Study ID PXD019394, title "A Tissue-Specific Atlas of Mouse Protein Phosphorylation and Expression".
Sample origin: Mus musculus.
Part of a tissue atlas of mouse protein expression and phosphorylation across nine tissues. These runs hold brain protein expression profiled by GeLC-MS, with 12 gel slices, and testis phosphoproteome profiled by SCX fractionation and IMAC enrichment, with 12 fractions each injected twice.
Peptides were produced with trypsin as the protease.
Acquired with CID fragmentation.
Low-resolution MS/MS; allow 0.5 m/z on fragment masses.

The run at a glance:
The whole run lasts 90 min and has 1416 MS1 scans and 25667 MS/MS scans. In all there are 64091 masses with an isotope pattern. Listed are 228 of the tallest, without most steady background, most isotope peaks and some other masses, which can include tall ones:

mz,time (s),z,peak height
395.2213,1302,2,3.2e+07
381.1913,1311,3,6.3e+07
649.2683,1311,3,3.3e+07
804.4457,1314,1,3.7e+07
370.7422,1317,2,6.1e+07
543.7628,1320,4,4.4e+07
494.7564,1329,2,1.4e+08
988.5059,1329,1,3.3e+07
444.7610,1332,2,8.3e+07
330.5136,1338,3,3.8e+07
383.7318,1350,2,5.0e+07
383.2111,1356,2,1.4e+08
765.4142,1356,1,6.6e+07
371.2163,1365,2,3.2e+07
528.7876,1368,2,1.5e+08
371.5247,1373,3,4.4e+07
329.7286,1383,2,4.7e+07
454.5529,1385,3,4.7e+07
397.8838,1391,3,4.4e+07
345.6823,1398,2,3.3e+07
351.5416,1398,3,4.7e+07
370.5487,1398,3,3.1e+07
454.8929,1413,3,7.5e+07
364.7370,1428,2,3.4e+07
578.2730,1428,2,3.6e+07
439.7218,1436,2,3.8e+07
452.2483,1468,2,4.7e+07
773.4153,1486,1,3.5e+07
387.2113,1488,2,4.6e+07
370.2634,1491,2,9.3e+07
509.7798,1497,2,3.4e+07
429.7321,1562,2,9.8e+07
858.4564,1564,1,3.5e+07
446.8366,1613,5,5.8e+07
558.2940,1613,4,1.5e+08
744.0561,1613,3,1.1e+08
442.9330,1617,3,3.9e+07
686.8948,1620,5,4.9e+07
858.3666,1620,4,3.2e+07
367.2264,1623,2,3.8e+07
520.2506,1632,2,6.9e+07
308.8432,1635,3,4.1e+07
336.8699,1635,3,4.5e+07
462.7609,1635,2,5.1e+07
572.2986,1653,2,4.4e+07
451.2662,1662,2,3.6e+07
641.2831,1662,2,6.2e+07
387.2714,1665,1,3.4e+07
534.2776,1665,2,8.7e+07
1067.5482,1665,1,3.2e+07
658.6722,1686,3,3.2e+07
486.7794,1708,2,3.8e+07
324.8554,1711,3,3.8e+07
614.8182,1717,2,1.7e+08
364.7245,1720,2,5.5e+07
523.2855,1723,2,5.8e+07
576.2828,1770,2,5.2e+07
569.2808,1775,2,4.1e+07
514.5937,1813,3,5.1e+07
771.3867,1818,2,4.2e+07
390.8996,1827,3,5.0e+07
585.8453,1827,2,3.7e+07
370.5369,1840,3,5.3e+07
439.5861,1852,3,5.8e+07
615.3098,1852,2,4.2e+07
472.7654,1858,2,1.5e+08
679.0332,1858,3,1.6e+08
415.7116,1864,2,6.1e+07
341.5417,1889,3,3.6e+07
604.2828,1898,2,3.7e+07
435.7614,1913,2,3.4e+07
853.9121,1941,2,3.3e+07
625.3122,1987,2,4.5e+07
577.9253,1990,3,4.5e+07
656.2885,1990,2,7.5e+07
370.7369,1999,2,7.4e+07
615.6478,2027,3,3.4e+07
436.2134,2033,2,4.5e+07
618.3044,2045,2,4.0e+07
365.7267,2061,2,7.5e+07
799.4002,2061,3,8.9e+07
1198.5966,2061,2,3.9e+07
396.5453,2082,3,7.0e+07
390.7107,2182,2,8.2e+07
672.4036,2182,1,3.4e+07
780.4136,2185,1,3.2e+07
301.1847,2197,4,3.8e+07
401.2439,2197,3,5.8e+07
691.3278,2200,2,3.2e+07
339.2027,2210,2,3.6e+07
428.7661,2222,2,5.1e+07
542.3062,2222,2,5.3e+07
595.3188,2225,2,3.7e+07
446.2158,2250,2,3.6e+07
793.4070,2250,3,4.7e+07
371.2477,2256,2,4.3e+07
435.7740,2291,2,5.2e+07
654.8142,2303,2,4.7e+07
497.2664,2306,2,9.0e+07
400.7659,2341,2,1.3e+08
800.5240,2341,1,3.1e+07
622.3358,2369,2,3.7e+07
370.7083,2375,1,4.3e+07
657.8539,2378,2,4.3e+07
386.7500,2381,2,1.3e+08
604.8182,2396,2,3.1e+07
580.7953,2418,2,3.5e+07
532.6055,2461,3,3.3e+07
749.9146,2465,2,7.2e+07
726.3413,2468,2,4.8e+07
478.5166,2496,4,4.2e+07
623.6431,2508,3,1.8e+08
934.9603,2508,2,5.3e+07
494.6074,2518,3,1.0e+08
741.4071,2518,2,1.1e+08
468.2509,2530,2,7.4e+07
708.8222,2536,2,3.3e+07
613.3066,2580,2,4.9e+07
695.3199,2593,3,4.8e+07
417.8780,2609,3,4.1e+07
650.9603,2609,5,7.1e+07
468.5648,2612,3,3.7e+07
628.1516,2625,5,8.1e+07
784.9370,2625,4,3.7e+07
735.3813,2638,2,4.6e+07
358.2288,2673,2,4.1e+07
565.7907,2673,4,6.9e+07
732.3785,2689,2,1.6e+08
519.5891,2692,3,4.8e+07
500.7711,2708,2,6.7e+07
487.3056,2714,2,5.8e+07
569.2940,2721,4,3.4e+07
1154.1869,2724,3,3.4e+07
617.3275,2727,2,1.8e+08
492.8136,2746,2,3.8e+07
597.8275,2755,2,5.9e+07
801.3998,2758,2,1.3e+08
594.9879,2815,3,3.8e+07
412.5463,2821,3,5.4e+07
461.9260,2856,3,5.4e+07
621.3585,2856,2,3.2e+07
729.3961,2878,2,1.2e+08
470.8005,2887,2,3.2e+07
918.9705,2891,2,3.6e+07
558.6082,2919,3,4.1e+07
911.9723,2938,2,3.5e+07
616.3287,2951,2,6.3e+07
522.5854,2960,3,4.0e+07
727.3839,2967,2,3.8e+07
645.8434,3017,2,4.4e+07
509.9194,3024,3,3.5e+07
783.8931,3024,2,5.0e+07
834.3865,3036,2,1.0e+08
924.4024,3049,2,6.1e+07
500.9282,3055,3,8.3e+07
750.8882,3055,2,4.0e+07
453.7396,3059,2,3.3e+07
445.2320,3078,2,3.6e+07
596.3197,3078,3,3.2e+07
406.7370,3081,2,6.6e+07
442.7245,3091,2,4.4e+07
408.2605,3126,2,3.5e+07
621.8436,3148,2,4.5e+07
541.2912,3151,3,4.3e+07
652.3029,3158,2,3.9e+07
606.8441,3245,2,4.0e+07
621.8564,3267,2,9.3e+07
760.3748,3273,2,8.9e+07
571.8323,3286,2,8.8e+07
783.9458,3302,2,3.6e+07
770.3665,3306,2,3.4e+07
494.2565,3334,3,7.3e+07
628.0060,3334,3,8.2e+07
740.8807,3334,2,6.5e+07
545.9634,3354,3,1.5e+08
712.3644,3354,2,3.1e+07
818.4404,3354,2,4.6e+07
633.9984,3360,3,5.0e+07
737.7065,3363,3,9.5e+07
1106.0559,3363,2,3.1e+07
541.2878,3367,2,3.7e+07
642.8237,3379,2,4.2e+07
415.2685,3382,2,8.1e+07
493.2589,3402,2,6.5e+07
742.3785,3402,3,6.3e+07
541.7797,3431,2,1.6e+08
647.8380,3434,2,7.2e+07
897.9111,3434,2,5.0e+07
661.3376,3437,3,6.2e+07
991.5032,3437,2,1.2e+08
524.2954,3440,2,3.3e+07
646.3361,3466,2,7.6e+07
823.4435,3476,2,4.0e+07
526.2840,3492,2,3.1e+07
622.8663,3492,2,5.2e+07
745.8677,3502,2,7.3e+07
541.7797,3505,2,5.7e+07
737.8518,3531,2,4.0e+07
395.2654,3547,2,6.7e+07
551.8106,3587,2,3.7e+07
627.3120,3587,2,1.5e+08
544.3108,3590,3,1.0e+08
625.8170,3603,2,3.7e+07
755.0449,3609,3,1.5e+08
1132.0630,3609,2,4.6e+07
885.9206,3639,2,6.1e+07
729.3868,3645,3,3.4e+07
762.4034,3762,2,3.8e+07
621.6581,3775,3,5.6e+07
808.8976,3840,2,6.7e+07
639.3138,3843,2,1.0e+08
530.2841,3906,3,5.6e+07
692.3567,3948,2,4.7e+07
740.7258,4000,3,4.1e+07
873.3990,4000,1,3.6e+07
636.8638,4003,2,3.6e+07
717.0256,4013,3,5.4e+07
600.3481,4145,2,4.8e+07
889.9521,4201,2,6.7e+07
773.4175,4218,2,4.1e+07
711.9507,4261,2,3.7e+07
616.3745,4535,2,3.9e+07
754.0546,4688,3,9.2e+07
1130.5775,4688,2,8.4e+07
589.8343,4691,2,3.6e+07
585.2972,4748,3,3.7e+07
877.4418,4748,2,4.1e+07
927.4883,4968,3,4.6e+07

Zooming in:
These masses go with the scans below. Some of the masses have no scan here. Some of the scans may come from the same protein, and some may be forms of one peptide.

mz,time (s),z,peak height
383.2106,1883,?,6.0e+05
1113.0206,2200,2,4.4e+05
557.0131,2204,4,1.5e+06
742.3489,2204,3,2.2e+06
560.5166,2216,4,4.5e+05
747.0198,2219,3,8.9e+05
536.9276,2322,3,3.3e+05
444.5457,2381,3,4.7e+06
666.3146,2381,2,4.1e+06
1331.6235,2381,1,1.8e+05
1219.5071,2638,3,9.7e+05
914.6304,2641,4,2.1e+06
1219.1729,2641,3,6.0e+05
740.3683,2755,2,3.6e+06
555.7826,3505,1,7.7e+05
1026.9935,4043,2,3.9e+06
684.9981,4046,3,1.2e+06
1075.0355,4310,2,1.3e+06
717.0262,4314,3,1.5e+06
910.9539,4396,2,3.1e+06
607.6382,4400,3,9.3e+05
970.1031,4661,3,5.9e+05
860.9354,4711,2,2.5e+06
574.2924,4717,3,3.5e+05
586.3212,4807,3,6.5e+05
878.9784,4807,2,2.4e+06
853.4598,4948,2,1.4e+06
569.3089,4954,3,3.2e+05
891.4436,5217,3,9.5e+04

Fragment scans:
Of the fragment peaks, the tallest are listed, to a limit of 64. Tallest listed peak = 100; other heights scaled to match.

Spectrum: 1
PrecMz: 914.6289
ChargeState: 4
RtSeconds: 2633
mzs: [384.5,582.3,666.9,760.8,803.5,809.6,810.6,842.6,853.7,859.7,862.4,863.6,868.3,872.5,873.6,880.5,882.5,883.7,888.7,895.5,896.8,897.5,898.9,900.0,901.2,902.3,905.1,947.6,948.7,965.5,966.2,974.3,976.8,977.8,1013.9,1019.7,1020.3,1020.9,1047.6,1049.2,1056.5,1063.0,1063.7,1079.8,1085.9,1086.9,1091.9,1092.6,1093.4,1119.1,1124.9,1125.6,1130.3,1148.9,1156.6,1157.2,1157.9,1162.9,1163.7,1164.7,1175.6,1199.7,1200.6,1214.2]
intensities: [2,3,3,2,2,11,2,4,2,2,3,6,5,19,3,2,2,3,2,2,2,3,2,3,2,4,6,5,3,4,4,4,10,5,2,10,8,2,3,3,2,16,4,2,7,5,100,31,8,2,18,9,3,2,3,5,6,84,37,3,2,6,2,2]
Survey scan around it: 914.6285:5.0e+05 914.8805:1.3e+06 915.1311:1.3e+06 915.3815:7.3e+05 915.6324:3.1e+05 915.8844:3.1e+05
Fragment annotation:
  872.5 y16-H2O^2+
  976.8 b18^2+ or y26^3+
  1019.7 y27^3+
  1047.6 y19^2+
  1091.9 y29^3+
  1124.9 y30^3+
  1162.9 b21^2+ or y31^3+
Proposed sequence: AVNVSEESEWTENSFQGGQEDGGDDKETHGEC(cam)K (probable)
Source protein: Protein phosphatase 1E (Ppm1e, Q80TL0)

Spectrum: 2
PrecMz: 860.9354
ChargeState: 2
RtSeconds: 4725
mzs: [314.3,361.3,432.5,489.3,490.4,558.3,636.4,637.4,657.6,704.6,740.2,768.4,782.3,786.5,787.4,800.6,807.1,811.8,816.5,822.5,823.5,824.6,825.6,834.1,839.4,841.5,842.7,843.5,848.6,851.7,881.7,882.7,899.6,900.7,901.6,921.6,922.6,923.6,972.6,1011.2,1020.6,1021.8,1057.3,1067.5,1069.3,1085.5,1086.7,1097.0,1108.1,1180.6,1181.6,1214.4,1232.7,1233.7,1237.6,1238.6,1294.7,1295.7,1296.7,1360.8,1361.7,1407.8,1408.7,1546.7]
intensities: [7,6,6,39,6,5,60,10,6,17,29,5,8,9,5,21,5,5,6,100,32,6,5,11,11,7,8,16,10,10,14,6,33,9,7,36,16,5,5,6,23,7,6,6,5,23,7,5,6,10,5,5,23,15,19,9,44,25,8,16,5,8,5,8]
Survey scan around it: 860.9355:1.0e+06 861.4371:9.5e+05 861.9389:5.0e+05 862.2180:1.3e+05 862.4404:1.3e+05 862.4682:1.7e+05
Fragment annotation:
  314.3 b3
  361.3 y2
  432.5 y3
  489.3 y4
  490.4 y4 isotope
  636.4 y5
  637.4 y5 isotope
  704.6 y12^2+
  740.2 y13^2+
  800.6 b8
  822.5 y6
  823.5 y6 isotope
  899.6 b9
  900.7 b9 isotope
  921.6 y7
  922.6 y7 isotope
  1020.6 y8
  1021.8 y8 isotope
  1067.5 b10-H2O
  1085.5 b10
  1180.6 y9
  1181.6 y9 isotope
  1232.7 b11
  1233.7 b11 isotope
  1237.6 y10
  1238.6 y10 isotope
  1294.7 y11
  1295.7 y11 isotope
  1360.8 b13
  1361.7 b13 isotope
  1407.8 y12
  1408.7 y12 isotope
Proposed sequence: IEALGGC(cam)VVWFGAWR (secure)
Source protein: Protein phosphatase 1E (Ppm1e, Q80TL0)

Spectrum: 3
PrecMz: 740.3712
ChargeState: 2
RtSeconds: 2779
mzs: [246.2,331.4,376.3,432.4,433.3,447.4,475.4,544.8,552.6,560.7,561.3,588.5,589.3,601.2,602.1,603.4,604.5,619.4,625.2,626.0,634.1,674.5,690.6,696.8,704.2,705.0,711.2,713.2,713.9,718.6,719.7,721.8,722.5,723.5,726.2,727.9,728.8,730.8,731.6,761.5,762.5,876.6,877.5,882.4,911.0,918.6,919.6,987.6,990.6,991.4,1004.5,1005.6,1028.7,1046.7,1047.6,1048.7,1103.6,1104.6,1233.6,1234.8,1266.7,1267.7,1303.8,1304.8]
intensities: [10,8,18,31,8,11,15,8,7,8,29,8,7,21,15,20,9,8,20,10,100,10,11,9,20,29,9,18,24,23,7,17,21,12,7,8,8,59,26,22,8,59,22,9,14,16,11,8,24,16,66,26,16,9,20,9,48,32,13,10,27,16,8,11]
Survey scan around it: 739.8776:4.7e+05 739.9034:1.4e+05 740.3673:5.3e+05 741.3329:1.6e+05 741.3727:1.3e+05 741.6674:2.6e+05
Fragment annotation:
  246.2 y2
  376.3 b3
  432.4 y4
  433.3 y4 isotope
  447.4 a4
  475.4 b4
  552.6 y10^2+
  561.3 y5
  603.4 b5
  604.5 b5 isotope
  634.1 y11^2+
  674.5 y6
  690.6 y12^2+
  718.6 b6
  719.7 b6 isotope
  730.8 prec-H2O^2+
  761.5 y7
  762.5 y7 isotope
  876.6 y8
  877.5 y8 isotope
  918.6 b8
  919.6 b8 isotope
  987.6 y9-NH3
  1004.5 y9
  1005.6 y9 isotope
  1047.6 b9
  1048.7 b9 isotope
  1103.6 y10
  1233.6 b11
  1234.8 b11 isotope
  1266.7 y11
  1267.7 y11 isotope
  1304.8 b12
Proposed sequence: VLYVQDSLEGEAR picked at isotope +1 (probable)
Source protein: Prolyl endopeptidase (Prep, Q9QUR6)

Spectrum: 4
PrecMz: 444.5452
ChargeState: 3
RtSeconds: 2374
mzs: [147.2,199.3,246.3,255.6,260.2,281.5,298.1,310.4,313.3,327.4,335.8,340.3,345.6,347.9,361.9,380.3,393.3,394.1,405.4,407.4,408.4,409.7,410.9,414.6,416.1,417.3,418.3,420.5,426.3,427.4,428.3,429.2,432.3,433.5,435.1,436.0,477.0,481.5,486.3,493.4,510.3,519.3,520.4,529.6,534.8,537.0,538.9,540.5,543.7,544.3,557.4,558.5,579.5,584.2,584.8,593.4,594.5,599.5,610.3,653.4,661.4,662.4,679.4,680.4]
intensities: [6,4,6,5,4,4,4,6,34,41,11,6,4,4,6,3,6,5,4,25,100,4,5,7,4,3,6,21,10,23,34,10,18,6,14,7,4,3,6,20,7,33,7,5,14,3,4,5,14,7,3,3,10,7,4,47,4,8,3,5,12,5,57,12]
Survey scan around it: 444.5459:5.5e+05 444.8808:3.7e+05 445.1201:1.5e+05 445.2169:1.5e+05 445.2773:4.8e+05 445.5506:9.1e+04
Fragment annotation:
  147.2 y1
  246.3 y2
  327.4 b5^2+
  380.3 b3
  407.4 b6^2+
  420.5 y6^2+
  432.3 y3
  433.5 y3 isotope
  493.4 b4
  519.3 y4
  520.4 y4 isotope
  534.8 b8-H2O^2+
  543.7 b8^2+
  593.4 b9^2+
  653.4 b5
  661.4 y5-H2O
  662.4 y5-H2O isotope
  679.4 y5
  680.4 y5 isotope
Proposed sequence: LHEIC(cam)C(cam)SWVK (secure)
Source protein: Protein phosphatase 1E (Ppm1e, Q80TL0)

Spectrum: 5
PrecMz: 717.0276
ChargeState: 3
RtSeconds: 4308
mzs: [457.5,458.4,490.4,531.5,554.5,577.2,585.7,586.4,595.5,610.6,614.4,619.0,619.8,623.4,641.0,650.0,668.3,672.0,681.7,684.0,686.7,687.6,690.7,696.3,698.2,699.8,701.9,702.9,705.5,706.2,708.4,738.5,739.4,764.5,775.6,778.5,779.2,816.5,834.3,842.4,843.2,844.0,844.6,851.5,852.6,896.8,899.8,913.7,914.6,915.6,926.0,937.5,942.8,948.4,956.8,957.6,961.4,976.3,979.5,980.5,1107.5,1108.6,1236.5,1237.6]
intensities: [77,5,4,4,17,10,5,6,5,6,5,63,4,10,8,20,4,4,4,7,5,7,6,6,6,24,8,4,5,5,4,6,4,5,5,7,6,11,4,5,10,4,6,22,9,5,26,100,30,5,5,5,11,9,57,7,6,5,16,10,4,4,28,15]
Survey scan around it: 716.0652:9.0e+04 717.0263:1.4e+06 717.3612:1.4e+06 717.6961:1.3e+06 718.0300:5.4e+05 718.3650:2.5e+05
Fragment annotation:
  457.5 y9^2+
  531.5 y5
  554.5 b8^2+
  619.0 b9^2+
  623.4 b4
  650.0 y12^2+
  738.5 b5
  816.5 y8
  851.5 b6
  852.6 b6 isotope
  913.7 y9
  914.6 y9 isotope
  979.5 b7
  980.5 b7 isotope
  1107.5 b8
  1236.5 b9
  1237.6 b9 isotope
Proposed sequence: LWYC(cam)DLQQEPN(deam)GITGILK (probable)
Source protein: Prolyl endopeptidase (Prep, Q9QUR6)

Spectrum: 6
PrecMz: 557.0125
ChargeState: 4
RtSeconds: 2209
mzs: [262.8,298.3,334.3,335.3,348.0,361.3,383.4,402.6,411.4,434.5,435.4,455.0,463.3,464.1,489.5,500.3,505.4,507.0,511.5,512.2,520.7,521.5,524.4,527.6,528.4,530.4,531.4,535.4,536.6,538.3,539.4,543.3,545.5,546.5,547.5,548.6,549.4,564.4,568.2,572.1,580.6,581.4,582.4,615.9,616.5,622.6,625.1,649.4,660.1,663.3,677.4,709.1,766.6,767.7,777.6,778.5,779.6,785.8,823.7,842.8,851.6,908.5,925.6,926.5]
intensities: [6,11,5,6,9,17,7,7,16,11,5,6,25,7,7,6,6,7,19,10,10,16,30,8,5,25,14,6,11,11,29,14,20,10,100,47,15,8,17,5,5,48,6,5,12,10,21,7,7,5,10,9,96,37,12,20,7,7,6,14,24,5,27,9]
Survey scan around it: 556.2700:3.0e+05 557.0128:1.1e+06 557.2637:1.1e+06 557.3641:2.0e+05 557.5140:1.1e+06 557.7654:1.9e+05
Fragment annotation:
  262.8 y4^2+
  348.0 y6^2+
  361.3 y3
  489.5 y9^2+
  511.5 b13^3+
  524.4 y4
  568.2 y11^2+ or b15^3+
  581.4 y5
  582.4 y5 isotope
  622.6 b16^3+
  625.1 b10^2+
  677.4 y6-NH3
  709.1 b12^2+
  766.6 b13^2+
  851.6 b15^2+
Proposed sequence: RPWPQHQC(cam)SAPADLGYEGR (probable)
Source protein: Protein phosphatase 1E (Ppm1e, Q80TL0)

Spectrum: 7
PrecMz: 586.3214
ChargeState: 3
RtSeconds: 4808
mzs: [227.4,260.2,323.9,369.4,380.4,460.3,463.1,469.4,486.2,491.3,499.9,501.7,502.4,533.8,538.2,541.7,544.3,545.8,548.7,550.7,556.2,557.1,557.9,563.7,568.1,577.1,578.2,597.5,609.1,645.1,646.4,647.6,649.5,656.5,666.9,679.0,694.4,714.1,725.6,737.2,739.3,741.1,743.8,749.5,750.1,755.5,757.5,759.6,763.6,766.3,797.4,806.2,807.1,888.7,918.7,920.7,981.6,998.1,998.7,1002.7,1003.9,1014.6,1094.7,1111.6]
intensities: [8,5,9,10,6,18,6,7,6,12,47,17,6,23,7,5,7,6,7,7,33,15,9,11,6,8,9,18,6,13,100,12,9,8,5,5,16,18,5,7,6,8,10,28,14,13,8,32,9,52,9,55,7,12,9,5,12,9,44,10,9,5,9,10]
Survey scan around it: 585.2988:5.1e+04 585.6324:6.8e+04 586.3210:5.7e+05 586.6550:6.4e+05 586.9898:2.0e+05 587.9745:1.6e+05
Fragment annotation:
  227.4 b2
  260.2 y2
  323.9 y5^2+
  369.4 b7-H2O^2+
  380.4 y6^2+
  460.3 y4
  469.4 b4
  499.9 b9^2+
  501.7 y8^2+
  556.2 b10^2+
  597.5 b5
  645.1 y11^2+
  646.4 y5
  647.6 y5 isotope
  649.5 b11^2+
  656.5 a6
  714.1 b12^2+
  749.5 b13^2+
  755.5 b7
  759.6 y6
  766.3 y13^2+
  806.2 b14^2+
  888.7 y7
  998.7 b9
  1002.7 y8
  1111.6 b10
Proposed sequence: LLLEQSANEIWEAIK (secure)
Source protein: Ubiquitin-like modifier-activating enzyme ATG7 (Atg7, Q9D906)

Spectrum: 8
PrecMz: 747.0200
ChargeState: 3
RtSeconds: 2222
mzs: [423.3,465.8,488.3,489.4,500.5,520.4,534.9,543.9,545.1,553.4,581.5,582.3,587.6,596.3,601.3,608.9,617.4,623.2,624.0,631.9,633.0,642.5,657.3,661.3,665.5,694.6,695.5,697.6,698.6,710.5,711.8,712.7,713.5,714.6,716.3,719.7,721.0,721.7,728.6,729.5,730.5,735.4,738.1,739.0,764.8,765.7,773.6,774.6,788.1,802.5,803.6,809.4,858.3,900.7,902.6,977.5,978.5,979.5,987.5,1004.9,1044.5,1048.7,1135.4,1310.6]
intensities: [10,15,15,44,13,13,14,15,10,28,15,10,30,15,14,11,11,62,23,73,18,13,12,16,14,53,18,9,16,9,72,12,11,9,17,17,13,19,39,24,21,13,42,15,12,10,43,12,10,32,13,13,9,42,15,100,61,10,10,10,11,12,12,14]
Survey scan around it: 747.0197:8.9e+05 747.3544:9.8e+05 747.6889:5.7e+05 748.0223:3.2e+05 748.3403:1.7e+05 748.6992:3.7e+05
Relative to scan 6, this peptide measures about 14.02 Da heavier. The peaks in common include that scan's y5 and y9^2+. Moved by the same mass, divided by the ion's charge: scan 6's b10^2+ to 631.9, b12^2+ to 716.3, b13^2+ to 773.6.
Fragment annotation:
  423.3 b3-NH3
  465.8 b7^2+
  489.4 y9^2+
  581.5 y5
  596.3 b9^2+
  623.2 b10-H2O^2+
  631.9 b10^2+
  665.5 b5
  694.6 y6
  695.5 y6 isotope
  716.3 b12^2+
  719.7 y13^2+
  773.6 b13^2+
  788.1 y14^2+
  802.5 b6
  803.6 b6 isotope
  809.4 y7
  900.7 y16^2+
  977.5 y9
  978.5 y9 isotope
  1004.9 b17^2+
  1048.7 y10
  1135.4 y11
Proposed sequence: RPWPQHQC(pam)SAPADLGYEGR (probable)
Source protein: Protein phosphatase 1E (Ppm1e, Q80TL0)

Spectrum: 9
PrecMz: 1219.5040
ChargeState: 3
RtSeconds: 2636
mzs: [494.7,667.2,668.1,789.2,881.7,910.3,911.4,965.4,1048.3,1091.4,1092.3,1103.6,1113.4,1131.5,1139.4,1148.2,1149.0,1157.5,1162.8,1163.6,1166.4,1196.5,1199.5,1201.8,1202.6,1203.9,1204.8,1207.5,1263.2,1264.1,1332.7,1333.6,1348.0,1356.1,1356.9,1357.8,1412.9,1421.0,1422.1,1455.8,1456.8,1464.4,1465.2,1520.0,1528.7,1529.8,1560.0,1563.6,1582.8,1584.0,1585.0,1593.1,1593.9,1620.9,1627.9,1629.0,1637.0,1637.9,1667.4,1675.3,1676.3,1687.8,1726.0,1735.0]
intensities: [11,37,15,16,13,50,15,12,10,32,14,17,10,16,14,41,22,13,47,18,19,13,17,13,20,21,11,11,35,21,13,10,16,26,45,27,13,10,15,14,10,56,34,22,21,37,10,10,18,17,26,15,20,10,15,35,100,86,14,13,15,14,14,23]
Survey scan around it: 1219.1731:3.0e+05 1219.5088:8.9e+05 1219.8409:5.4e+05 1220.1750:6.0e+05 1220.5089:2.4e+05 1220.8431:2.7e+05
Fragment annotation:
  494.7 y8^2+
  667.2 y12^2+
  881.7 y16^2+
  910.3 y17^2+
  1048.3 y19^2+
  1091.4 y20^2+
  1103.6 y9
  1131.5 b10
  1148.2 y21^2+
  1162.8 b21^2+ or y31^3+
  1263.2 y23^2+
  1332.7 y12
  1333.6 y12 isotope
  1356.9 y24^2+
  1421.0 y25^2+
  1464.4 y26^2+
  1582.8 b29^2+
  1593.9 y28^2+
  1637.0 y29^2+
Proposed sequence: AVNVSEESEWTENSFQGGQ(deam)EDGGDDKETHGEC(cam)K (outside chance); else AVNVSEESEWTENSFQGGQEDGGDDKETHGEC(cam)K picked at isotope +1 (outside chance); else AVNVSEESEWTENSFQ(deam)GGQEDGGDDKETHGEC(cam)K (outside chance); else AVNVSEESEWTEN(deam)SFQGGQEDGGDDKETHGEC(cam)K (outside chance)
Source protein: Protein phosphatase 1E (Ppm1e, Q80TL0), if the peptide is right

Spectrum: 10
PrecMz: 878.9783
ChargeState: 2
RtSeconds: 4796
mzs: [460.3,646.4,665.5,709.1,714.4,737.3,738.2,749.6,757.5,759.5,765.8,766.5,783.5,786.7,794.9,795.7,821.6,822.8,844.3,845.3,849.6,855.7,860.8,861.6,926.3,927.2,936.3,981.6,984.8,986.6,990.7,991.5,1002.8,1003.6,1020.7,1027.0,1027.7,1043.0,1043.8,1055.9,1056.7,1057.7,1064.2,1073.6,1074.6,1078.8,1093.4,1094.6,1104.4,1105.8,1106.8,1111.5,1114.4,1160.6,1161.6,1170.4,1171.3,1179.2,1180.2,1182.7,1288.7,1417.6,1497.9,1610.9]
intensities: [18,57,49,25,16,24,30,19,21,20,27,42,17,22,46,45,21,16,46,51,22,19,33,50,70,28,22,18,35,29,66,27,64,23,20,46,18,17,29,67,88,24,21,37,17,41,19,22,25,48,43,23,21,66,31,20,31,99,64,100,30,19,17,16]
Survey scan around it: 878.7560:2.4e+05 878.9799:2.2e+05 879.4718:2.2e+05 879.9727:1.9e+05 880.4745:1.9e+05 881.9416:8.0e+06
The same neutral mass as scan 7, in a different charge state and at about the same time. Recurring here: that scan's b10, y4, y5, y6 and y8.
Fragment annotation:
  460.3 y4
  646.4 y5
  737.3 b7-H2O
  759.5 y6
  981.6 b9-NH3
  1002.8 y8
  1003.6 y8 isotope
  1073.6 y9
  1074.6 y9 isotope
  1094.6 b10-NH3
  1111.5 b10
  1160.6 y10
  1161.6 y10 isotope
  1288.7 y11
  1417.6 y12
  1497.9 b13
  1610.9 b14
Proposed sequence: LLLEQSANEIWEAIK (secure)
Source protein: Ubiquitin-like modifier-activating enzyme ATG7 (Atg7, Q9D906)

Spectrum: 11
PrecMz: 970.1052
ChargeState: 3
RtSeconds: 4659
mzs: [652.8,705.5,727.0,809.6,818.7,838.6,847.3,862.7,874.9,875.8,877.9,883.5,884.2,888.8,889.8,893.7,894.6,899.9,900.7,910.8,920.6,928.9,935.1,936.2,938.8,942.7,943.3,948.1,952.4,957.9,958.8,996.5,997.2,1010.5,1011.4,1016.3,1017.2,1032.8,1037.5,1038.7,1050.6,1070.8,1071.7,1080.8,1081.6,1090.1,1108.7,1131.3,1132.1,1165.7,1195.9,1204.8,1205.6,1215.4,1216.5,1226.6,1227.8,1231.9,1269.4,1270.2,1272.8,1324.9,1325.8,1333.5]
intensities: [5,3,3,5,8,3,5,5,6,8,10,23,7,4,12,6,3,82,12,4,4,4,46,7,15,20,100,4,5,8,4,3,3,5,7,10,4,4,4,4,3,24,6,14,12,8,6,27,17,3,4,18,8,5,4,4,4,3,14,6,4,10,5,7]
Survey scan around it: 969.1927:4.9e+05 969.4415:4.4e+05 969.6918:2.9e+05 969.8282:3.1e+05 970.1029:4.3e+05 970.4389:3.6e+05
Fragment annotation:
  727.0 y12^2+
  1016.3 y17^2+
  1037.5 b8
  1080.8 y18^2+
  1131.3 y19^2+
  1204.8 y20^2+
  1269.4 y21^2+
Proposed sequence: LEQEFTEC(cam)FSAIVEGDSFEEIYHK picked at isotope +1 (uncertain); else LEQ(deam)EFTEC(cam)FSAIVEGDSFEEIYHK (outside chance)
Source protein: Disks large homolog 4 (Dlg4, Q62108), if the peptide is right

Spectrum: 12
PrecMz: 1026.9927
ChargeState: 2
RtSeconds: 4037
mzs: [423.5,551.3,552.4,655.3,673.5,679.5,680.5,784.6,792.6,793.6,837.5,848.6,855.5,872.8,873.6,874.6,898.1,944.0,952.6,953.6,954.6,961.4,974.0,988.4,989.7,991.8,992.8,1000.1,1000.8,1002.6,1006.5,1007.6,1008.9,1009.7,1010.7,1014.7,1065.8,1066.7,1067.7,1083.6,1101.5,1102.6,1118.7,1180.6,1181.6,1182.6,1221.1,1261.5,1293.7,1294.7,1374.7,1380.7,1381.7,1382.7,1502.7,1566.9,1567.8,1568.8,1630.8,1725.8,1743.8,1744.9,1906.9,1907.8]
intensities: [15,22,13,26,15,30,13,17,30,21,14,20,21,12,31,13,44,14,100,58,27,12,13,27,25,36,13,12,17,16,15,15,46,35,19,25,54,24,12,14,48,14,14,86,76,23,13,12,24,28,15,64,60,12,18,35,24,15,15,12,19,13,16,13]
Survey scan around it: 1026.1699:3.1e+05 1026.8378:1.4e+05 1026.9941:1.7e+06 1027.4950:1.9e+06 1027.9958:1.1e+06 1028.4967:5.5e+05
Fragment annotation:
  423.5 y3
  551.3 y4
  655.3 b6-H2O
  673.5 b6
  679.5 y5
  680.5 y5 isotope
  792.6 y6
  848.6 y14^2+
  855.5 b8-H2O
  873.6 b8
  874.6 b8 isotope
  898.1 y15^2+
  952.6 y7
  953.6 y7 isotope
  988.4 b9
  1065.8 y8
  1066.7 y8 isotope
  1083.6 b10-H2O
  1101.5 b10
  1102.6 b10 isotope
  1180.6 y9
  1181.6 y9 isotope
  1261.5 b11
  1293.7 y10
  1374.7 b12
  1380.7 y11
  1381.7 y11 isotope
  1502.7 b13
  1566.9 y13
  1567.8 y13 isotope
  1630.8 b14
  1725.8 b15-H2O
  1743.8 b15
  1744.9 b15 isotope
  1906.9 b16
  1907.8 b16 isotope
Proposed sequence: EEVEGESLDLC(cam)LQQLYK (secure)
Source protein: Protein phosphatase 1E (Ppm1e, Q80TL0)

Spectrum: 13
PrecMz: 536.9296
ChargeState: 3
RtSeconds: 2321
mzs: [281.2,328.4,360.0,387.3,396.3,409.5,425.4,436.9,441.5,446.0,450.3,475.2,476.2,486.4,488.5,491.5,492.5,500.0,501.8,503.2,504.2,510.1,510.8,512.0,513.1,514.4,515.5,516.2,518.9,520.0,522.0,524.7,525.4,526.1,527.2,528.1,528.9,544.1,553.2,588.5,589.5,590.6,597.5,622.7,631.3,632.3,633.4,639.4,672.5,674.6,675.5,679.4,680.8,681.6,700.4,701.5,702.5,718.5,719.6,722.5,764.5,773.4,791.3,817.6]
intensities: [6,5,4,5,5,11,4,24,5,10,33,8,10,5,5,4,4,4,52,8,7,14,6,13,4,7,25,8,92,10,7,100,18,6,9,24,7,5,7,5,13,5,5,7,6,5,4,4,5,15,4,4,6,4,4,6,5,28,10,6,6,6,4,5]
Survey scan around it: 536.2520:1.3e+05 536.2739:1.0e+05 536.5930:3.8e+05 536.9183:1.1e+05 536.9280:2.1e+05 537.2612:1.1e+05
Fragment annotation:
  409.5 y7^2+
  436.9 b9-H2O^2+
  446.0 b9^2+
  476.2 y4 or a5
  510.1 b10^2+
  589.5 y5
  590.6 y5 isotope
  718.5 y6
  719.6 y6 isotope
  791.3 b8
  817.6 y7
Proposed sequence: ETDGTEGTVEIETVK picked at isotope +1 (secure)
Source protein: Protein phosphatase 1E (Ppm1e, Q80TL0)

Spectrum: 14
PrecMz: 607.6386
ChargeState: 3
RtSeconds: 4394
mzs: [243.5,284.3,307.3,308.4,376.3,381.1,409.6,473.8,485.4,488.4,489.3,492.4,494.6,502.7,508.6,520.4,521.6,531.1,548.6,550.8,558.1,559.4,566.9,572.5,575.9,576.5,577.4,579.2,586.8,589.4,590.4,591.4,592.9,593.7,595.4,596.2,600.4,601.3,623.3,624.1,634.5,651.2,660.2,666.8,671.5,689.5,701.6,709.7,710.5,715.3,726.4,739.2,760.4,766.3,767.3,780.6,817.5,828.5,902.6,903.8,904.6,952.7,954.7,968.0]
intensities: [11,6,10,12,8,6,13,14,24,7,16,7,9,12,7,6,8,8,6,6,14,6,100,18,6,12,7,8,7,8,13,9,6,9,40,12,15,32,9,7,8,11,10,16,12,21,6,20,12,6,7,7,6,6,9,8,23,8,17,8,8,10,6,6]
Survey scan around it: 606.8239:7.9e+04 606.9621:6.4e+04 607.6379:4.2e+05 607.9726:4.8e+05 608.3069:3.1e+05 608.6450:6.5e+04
Fragment annotation:
  376.3 b3
  409.6 y7^2+
  473.8 y8^2+
  485.4 y4
  489.3 b4
  566.9 y9^2+
  576.5 b5
  600.4 y5
  623.3 y10^2+
  666.8 y11^2+
  671.5 b6-H2O
  689.5 b6
  760.4 y6
  767.3 b13^2+
  817.5 y7
Proposed sequence: YVLLSIWEGC(cam)DPVNR (secure)
Source protein: Prolyl endopeptidase (Prep, Q9QUR6)

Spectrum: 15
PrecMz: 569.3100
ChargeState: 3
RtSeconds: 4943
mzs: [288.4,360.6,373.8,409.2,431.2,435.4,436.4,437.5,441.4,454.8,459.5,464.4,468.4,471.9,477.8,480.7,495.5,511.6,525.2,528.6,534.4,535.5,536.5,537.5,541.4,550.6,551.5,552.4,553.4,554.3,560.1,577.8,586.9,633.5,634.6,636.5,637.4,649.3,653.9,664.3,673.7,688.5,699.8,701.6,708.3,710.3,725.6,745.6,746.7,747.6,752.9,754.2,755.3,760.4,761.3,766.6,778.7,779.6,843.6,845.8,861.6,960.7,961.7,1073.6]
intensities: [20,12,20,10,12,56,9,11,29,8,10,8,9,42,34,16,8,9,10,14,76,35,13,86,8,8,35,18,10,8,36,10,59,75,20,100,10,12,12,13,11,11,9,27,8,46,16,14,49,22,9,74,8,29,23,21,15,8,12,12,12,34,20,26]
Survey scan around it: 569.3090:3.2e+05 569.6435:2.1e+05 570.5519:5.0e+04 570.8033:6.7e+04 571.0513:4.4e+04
Fragment annotation:
  288.4 y2
  435.4 y3
  436.4 y3 isotope
  471.9 b10-H2O^2+
  534.4 y4
  535.5 y4 isotope
  537.5 b11^2+
  586.9 b12^2+
  633.5 y5
  634.6 y5 isotope
  636.5 b13^2+
  688.5 y12^2+
  710.3 b14^2+
  746.7 y6
  747.6 y6 isotope
  760.4 b8
  766.6 b15^2+
  845.8 y7
  861.6 b9
  960.7 b10
  961.7 b10 isotope
  1073.6 b11
Proposed sequence: DAGSSDNITVIVVFLR (secure)
Source protein: Protein phosphatase 1E (Ppm1e, Q80TL0)

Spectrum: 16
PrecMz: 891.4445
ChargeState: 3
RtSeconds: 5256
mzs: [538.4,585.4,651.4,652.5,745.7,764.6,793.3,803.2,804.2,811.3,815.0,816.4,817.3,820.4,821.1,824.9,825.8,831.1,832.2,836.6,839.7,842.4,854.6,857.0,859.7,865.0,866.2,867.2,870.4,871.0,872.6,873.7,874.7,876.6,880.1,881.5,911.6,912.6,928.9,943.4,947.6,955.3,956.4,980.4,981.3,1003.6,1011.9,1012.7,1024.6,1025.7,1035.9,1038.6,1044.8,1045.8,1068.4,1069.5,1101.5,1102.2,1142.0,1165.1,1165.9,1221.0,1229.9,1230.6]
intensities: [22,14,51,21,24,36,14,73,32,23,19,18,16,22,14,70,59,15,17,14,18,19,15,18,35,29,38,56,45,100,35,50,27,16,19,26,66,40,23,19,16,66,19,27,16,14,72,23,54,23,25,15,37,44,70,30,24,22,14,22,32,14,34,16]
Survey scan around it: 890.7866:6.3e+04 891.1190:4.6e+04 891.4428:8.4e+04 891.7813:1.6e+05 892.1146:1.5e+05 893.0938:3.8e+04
Fragment annotation:
  538.4 y4
  585.4 b5
  651.4 y5
  652.5 y5 isotope
  745.7 y12^2+
  764.6 y6
  803.2 y13^2+
  820.4 y20^3+
  824.9 b14^2+
  842.4 b7
  859.7 y14^2+
  881.5 b15^2+
  911.6 y7
  912.6 y7 isotope
  955.3 b16^2+
  980.4 y16^2+
  1011.9 b17^2+
  1024.6 y8
  1025.7 y8 isotope
  1044.8 y17^2+
  1068.4 b18^2+
  1101.5 y18^2+
  1142.0 b19^2+
  1165.1 y19^2+
  1229.9 y20^2+
Proposed sequence: DVEQLEQLIDNHDVIFLLM(ox)DTR (secure)
Source protein: Ubiquitin-like modifier-activating enzyme ATG7 (Atg7, Q9D906)

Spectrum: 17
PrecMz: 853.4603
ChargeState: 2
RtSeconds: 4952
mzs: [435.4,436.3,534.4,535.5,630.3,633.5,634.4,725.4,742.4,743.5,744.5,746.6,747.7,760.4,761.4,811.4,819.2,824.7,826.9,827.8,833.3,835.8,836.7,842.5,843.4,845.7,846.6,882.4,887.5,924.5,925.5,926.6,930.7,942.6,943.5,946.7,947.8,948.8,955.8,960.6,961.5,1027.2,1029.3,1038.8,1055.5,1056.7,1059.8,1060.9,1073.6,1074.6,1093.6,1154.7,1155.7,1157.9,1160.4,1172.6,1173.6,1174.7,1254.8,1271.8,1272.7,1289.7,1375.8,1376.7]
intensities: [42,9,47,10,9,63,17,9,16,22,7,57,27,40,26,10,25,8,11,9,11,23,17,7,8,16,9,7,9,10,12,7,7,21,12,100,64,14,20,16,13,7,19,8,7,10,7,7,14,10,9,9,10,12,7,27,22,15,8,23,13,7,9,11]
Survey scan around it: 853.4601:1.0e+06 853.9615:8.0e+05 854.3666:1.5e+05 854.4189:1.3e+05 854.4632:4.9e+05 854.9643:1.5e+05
The same neutral mass as scan 15, in a different charge state and at about the same time. Shared peaks include that scan's b8, b10, b11, y3, y4, y5, y6 and y7.
Fragment annotation:
  435.4 y3
  436.3 y3 isotope
  534.4 y4
  535.5 y4 isotope
  630.3 b7-NH3
  633.5 y5
  634.4 y5 isotope
  742.4 b8-H2O
  743.5 b8-NH3
  744.5 b8-NH3 isotope
  746.6 y6
  747.7 y6 isotope
  760.4 b8
  843.4 b9-H2O
  845.7 y7
  846.6 y7 isotope
  942.6 b10-H2O
  946.7 y8
  947.8 y8 isotope
  960.6 b10
  1055.5 b11-H2O
  1059.8 y9
  1073.6 b11
  1074.6 b11 isotope
  1154.7 b12-H2O
  1155.7 b12-NH3
  1172.6 b12
  1173.6 b12 isotope
  1254.8 b13-NH3
  1271.8 b13
  1272.7 b13 isotope
  1375.8 y12
Proposed sequence: DAGSSDNITVIVVFLR (secure)
Source protein: Protein phosphatase 1E (Ppm1e, Q80TL0)

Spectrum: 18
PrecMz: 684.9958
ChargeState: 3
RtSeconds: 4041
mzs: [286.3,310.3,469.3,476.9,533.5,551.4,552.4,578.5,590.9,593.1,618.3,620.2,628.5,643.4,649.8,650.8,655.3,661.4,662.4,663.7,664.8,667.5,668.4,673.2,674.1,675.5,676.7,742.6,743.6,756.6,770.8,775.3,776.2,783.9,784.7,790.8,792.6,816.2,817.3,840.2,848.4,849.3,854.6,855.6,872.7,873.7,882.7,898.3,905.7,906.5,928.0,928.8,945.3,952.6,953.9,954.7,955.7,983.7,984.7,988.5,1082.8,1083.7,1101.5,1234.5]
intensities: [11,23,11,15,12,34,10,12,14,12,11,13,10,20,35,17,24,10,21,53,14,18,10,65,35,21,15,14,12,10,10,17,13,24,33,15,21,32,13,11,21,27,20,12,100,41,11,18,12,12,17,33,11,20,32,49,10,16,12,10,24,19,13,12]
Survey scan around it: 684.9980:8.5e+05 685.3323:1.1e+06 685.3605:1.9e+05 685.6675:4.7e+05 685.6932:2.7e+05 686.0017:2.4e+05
The same neutral mass as scan 12, at another charge and at about the same time. Recurring here: scan 12's b9, b10, y4, y6, y7, y14^2+ and y15^2+.
Fragment annotation:
  310.3 y2
  469.3 b4-H2O
  476.9 y7^2+
  533.5 y8^2+
  551.4 y4
  552.4 y4 isotope
  590.9 y9^2+
  655.3 b6-H2O
  662.4 y5-NH3
  783.9 y13^2+
  792.6 y6
  816.2 b14^2+
  848.4 y14^2+
  872.7 b15^2+
  898.3 y15^2+
  945.3 b16-H2O^2+
  952.6 y7
  953.9 b16^2+
  988.5 b9
  1101.5 b10
Proposed sequence: EEVEGESLDLC(cam)LQQLYK (secure)
Source protein: Protein phosphatase 1E (Ppm1e, Q80TL0)

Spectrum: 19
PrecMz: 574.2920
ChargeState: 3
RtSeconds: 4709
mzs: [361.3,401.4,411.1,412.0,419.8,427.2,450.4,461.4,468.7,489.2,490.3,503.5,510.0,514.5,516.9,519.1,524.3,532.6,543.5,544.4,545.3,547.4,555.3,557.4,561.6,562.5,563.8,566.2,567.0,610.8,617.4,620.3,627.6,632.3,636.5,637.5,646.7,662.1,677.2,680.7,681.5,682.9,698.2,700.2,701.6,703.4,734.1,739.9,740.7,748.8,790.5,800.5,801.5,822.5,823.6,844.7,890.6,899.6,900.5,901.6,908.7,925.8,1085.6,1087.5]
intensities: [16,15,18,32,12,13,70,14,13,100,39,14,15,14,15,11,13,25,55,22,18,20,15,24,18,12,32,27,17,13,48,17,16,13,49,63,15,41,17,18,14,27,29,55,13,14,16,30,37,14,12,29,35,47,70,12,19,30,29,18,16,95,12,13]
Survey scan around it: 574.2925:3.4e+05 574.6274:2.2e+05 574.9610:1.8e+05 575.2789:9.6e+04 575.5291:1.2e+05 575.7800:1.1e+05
Same neutral mass as scan 2, in a different charge state and at about the same time. Recurring here: that scan's b8, b9, b10, y2, y4, y5, y6 and y13^2+.
Fragment annotation:
  361.3 y2
  412.0 y6^2+
  450.4 b9^2+
  461.4 y7^2+
  489.2 y4
  490.3 y4 isotope
  543.5 b10^2+
  636.5 y5
  739.9 y13^2+
  800.5 b8
  822.5 y6
  899.6 b9
  1085.6 b10
Proposed sequence: IEALGGC(cam)VVWFGAWR (secure)
Source protein: Protein phosphatase 1E (Ppm1e, Q80TL0)

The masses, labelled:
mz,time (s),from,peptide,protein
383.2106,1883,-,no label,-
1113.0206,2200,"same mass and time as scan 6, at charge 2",RPWPQHQC(cam)SAPADLGYEGR,Ppm1e
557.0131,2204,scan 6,RPWPQHQC(cam)SAPADLGYEGR,Ppm1e
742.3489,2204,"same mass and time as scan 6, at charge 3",RPWPQHQC(cam)SAPADLGYEGR,Ppm1e
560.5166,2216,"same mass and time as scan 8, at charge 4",RPWPQHQC(pam)SAPADLGYEGR,Ppm1e
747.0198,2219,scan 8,RPWPQHQC(pam)SAPADLGYEGR,Ppm1e
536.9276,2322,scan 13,ETDGTEGTVEIETVK picked at isotope +1,Ppm1e
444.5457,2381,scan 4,LHEIC(cam)C(cam)SWVK,Ppm1e
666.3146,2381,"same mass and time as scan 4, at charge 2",LHEIC(cam)C(cam)SWVK,Ppm1e
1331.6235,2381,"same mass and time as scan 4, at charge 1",LHEIC(cam)C(cam)SWVK,Ppm1e
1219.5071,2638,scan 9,AVNVSEESEWTENSFQGGQ(deam)EDGGDDKETHGEC(cam)K (only a guess),"Ppm1e, if the peptide is right"
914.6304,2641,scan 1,AVNVSEESEWTENSFQGGQEDGGDDKETHGEC(cam)K,Ppm1e
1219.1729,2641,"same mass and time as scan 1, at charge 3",AVNVSEESEWTENSFQGGQEDGGDDKETHGEC(cam)K,Ppm1e
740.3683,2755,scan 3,VLYVQDSLEGEAR picked at isotope +1,Prep
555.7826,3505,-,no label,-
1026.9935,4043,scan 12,EEVEGESLDLC(cam)LQQLYK,Ppm1e
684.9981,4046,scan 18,EEVEGESLDLC(cam)LQQLYK,Ppm1e
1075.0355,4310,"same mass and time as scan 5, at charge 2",LWYC(cam)DLQQEPN(deam)GITGILK,Prep
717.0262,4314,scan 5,LWYC(cam)DLQQEPN(deam)GITGILK,Prep
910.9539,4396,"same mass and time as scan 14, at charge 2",YVLLSIWEGC(cam)DPVNR,Prep
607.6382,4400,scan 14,YVLLSIWEGC(cam)DPVNR,Prep
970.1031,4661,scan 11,LEQEFTEC(cam)FSAIVEGDSFEEIYHK picked at isotope +1 (uncertain),"Dlg4, if the peptide is right"
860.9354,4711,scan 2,IEALGGC(cam)VVWFGAWR,Ppm1e
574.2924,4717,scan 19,IEALGGC(cam)VVWFGAWR,Ppm1e
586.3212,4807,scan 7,LLLEQSANEIWEAIK,Atg7
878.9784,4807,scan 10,LLLEQSANEIWEAIK,Atg7
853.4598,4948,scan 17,DAGSSDNITVIVVFLR,Ppm1e
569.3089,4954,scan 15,DAGSSDNITVIVVFLR,Ppm1e
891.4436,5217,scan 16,DVEQLEQLIDNHDVIFLLM(ox)DTR,Atg7

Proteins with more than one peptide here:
- Scans 1, 2, 4, 6, 8, 12, 13, 15, 17, 18 and 19: 7 peptides of Protein phosphatase 1E (Ppm1e, Q80TL0). These scans cover residues 135-151, 183-197, 206-215, 375-389, 471-486 and 491-542 of its 749 residues. Scan 9 may belong here too.
- Scans 3, 5 and 14: 3 peptides of Prolyl endopeptidase (Prep, Q9QUR6). These scans cover residues 99-111 and 246-278 of its 710 residues.
- Scans 7, 10 and 16: 2 peptides of Ubiquitin-like modifier-activating enzyme ATG7 (Atg7, Q9D906). These scans cover residues 99-113 and 453-474 of its 698 residues.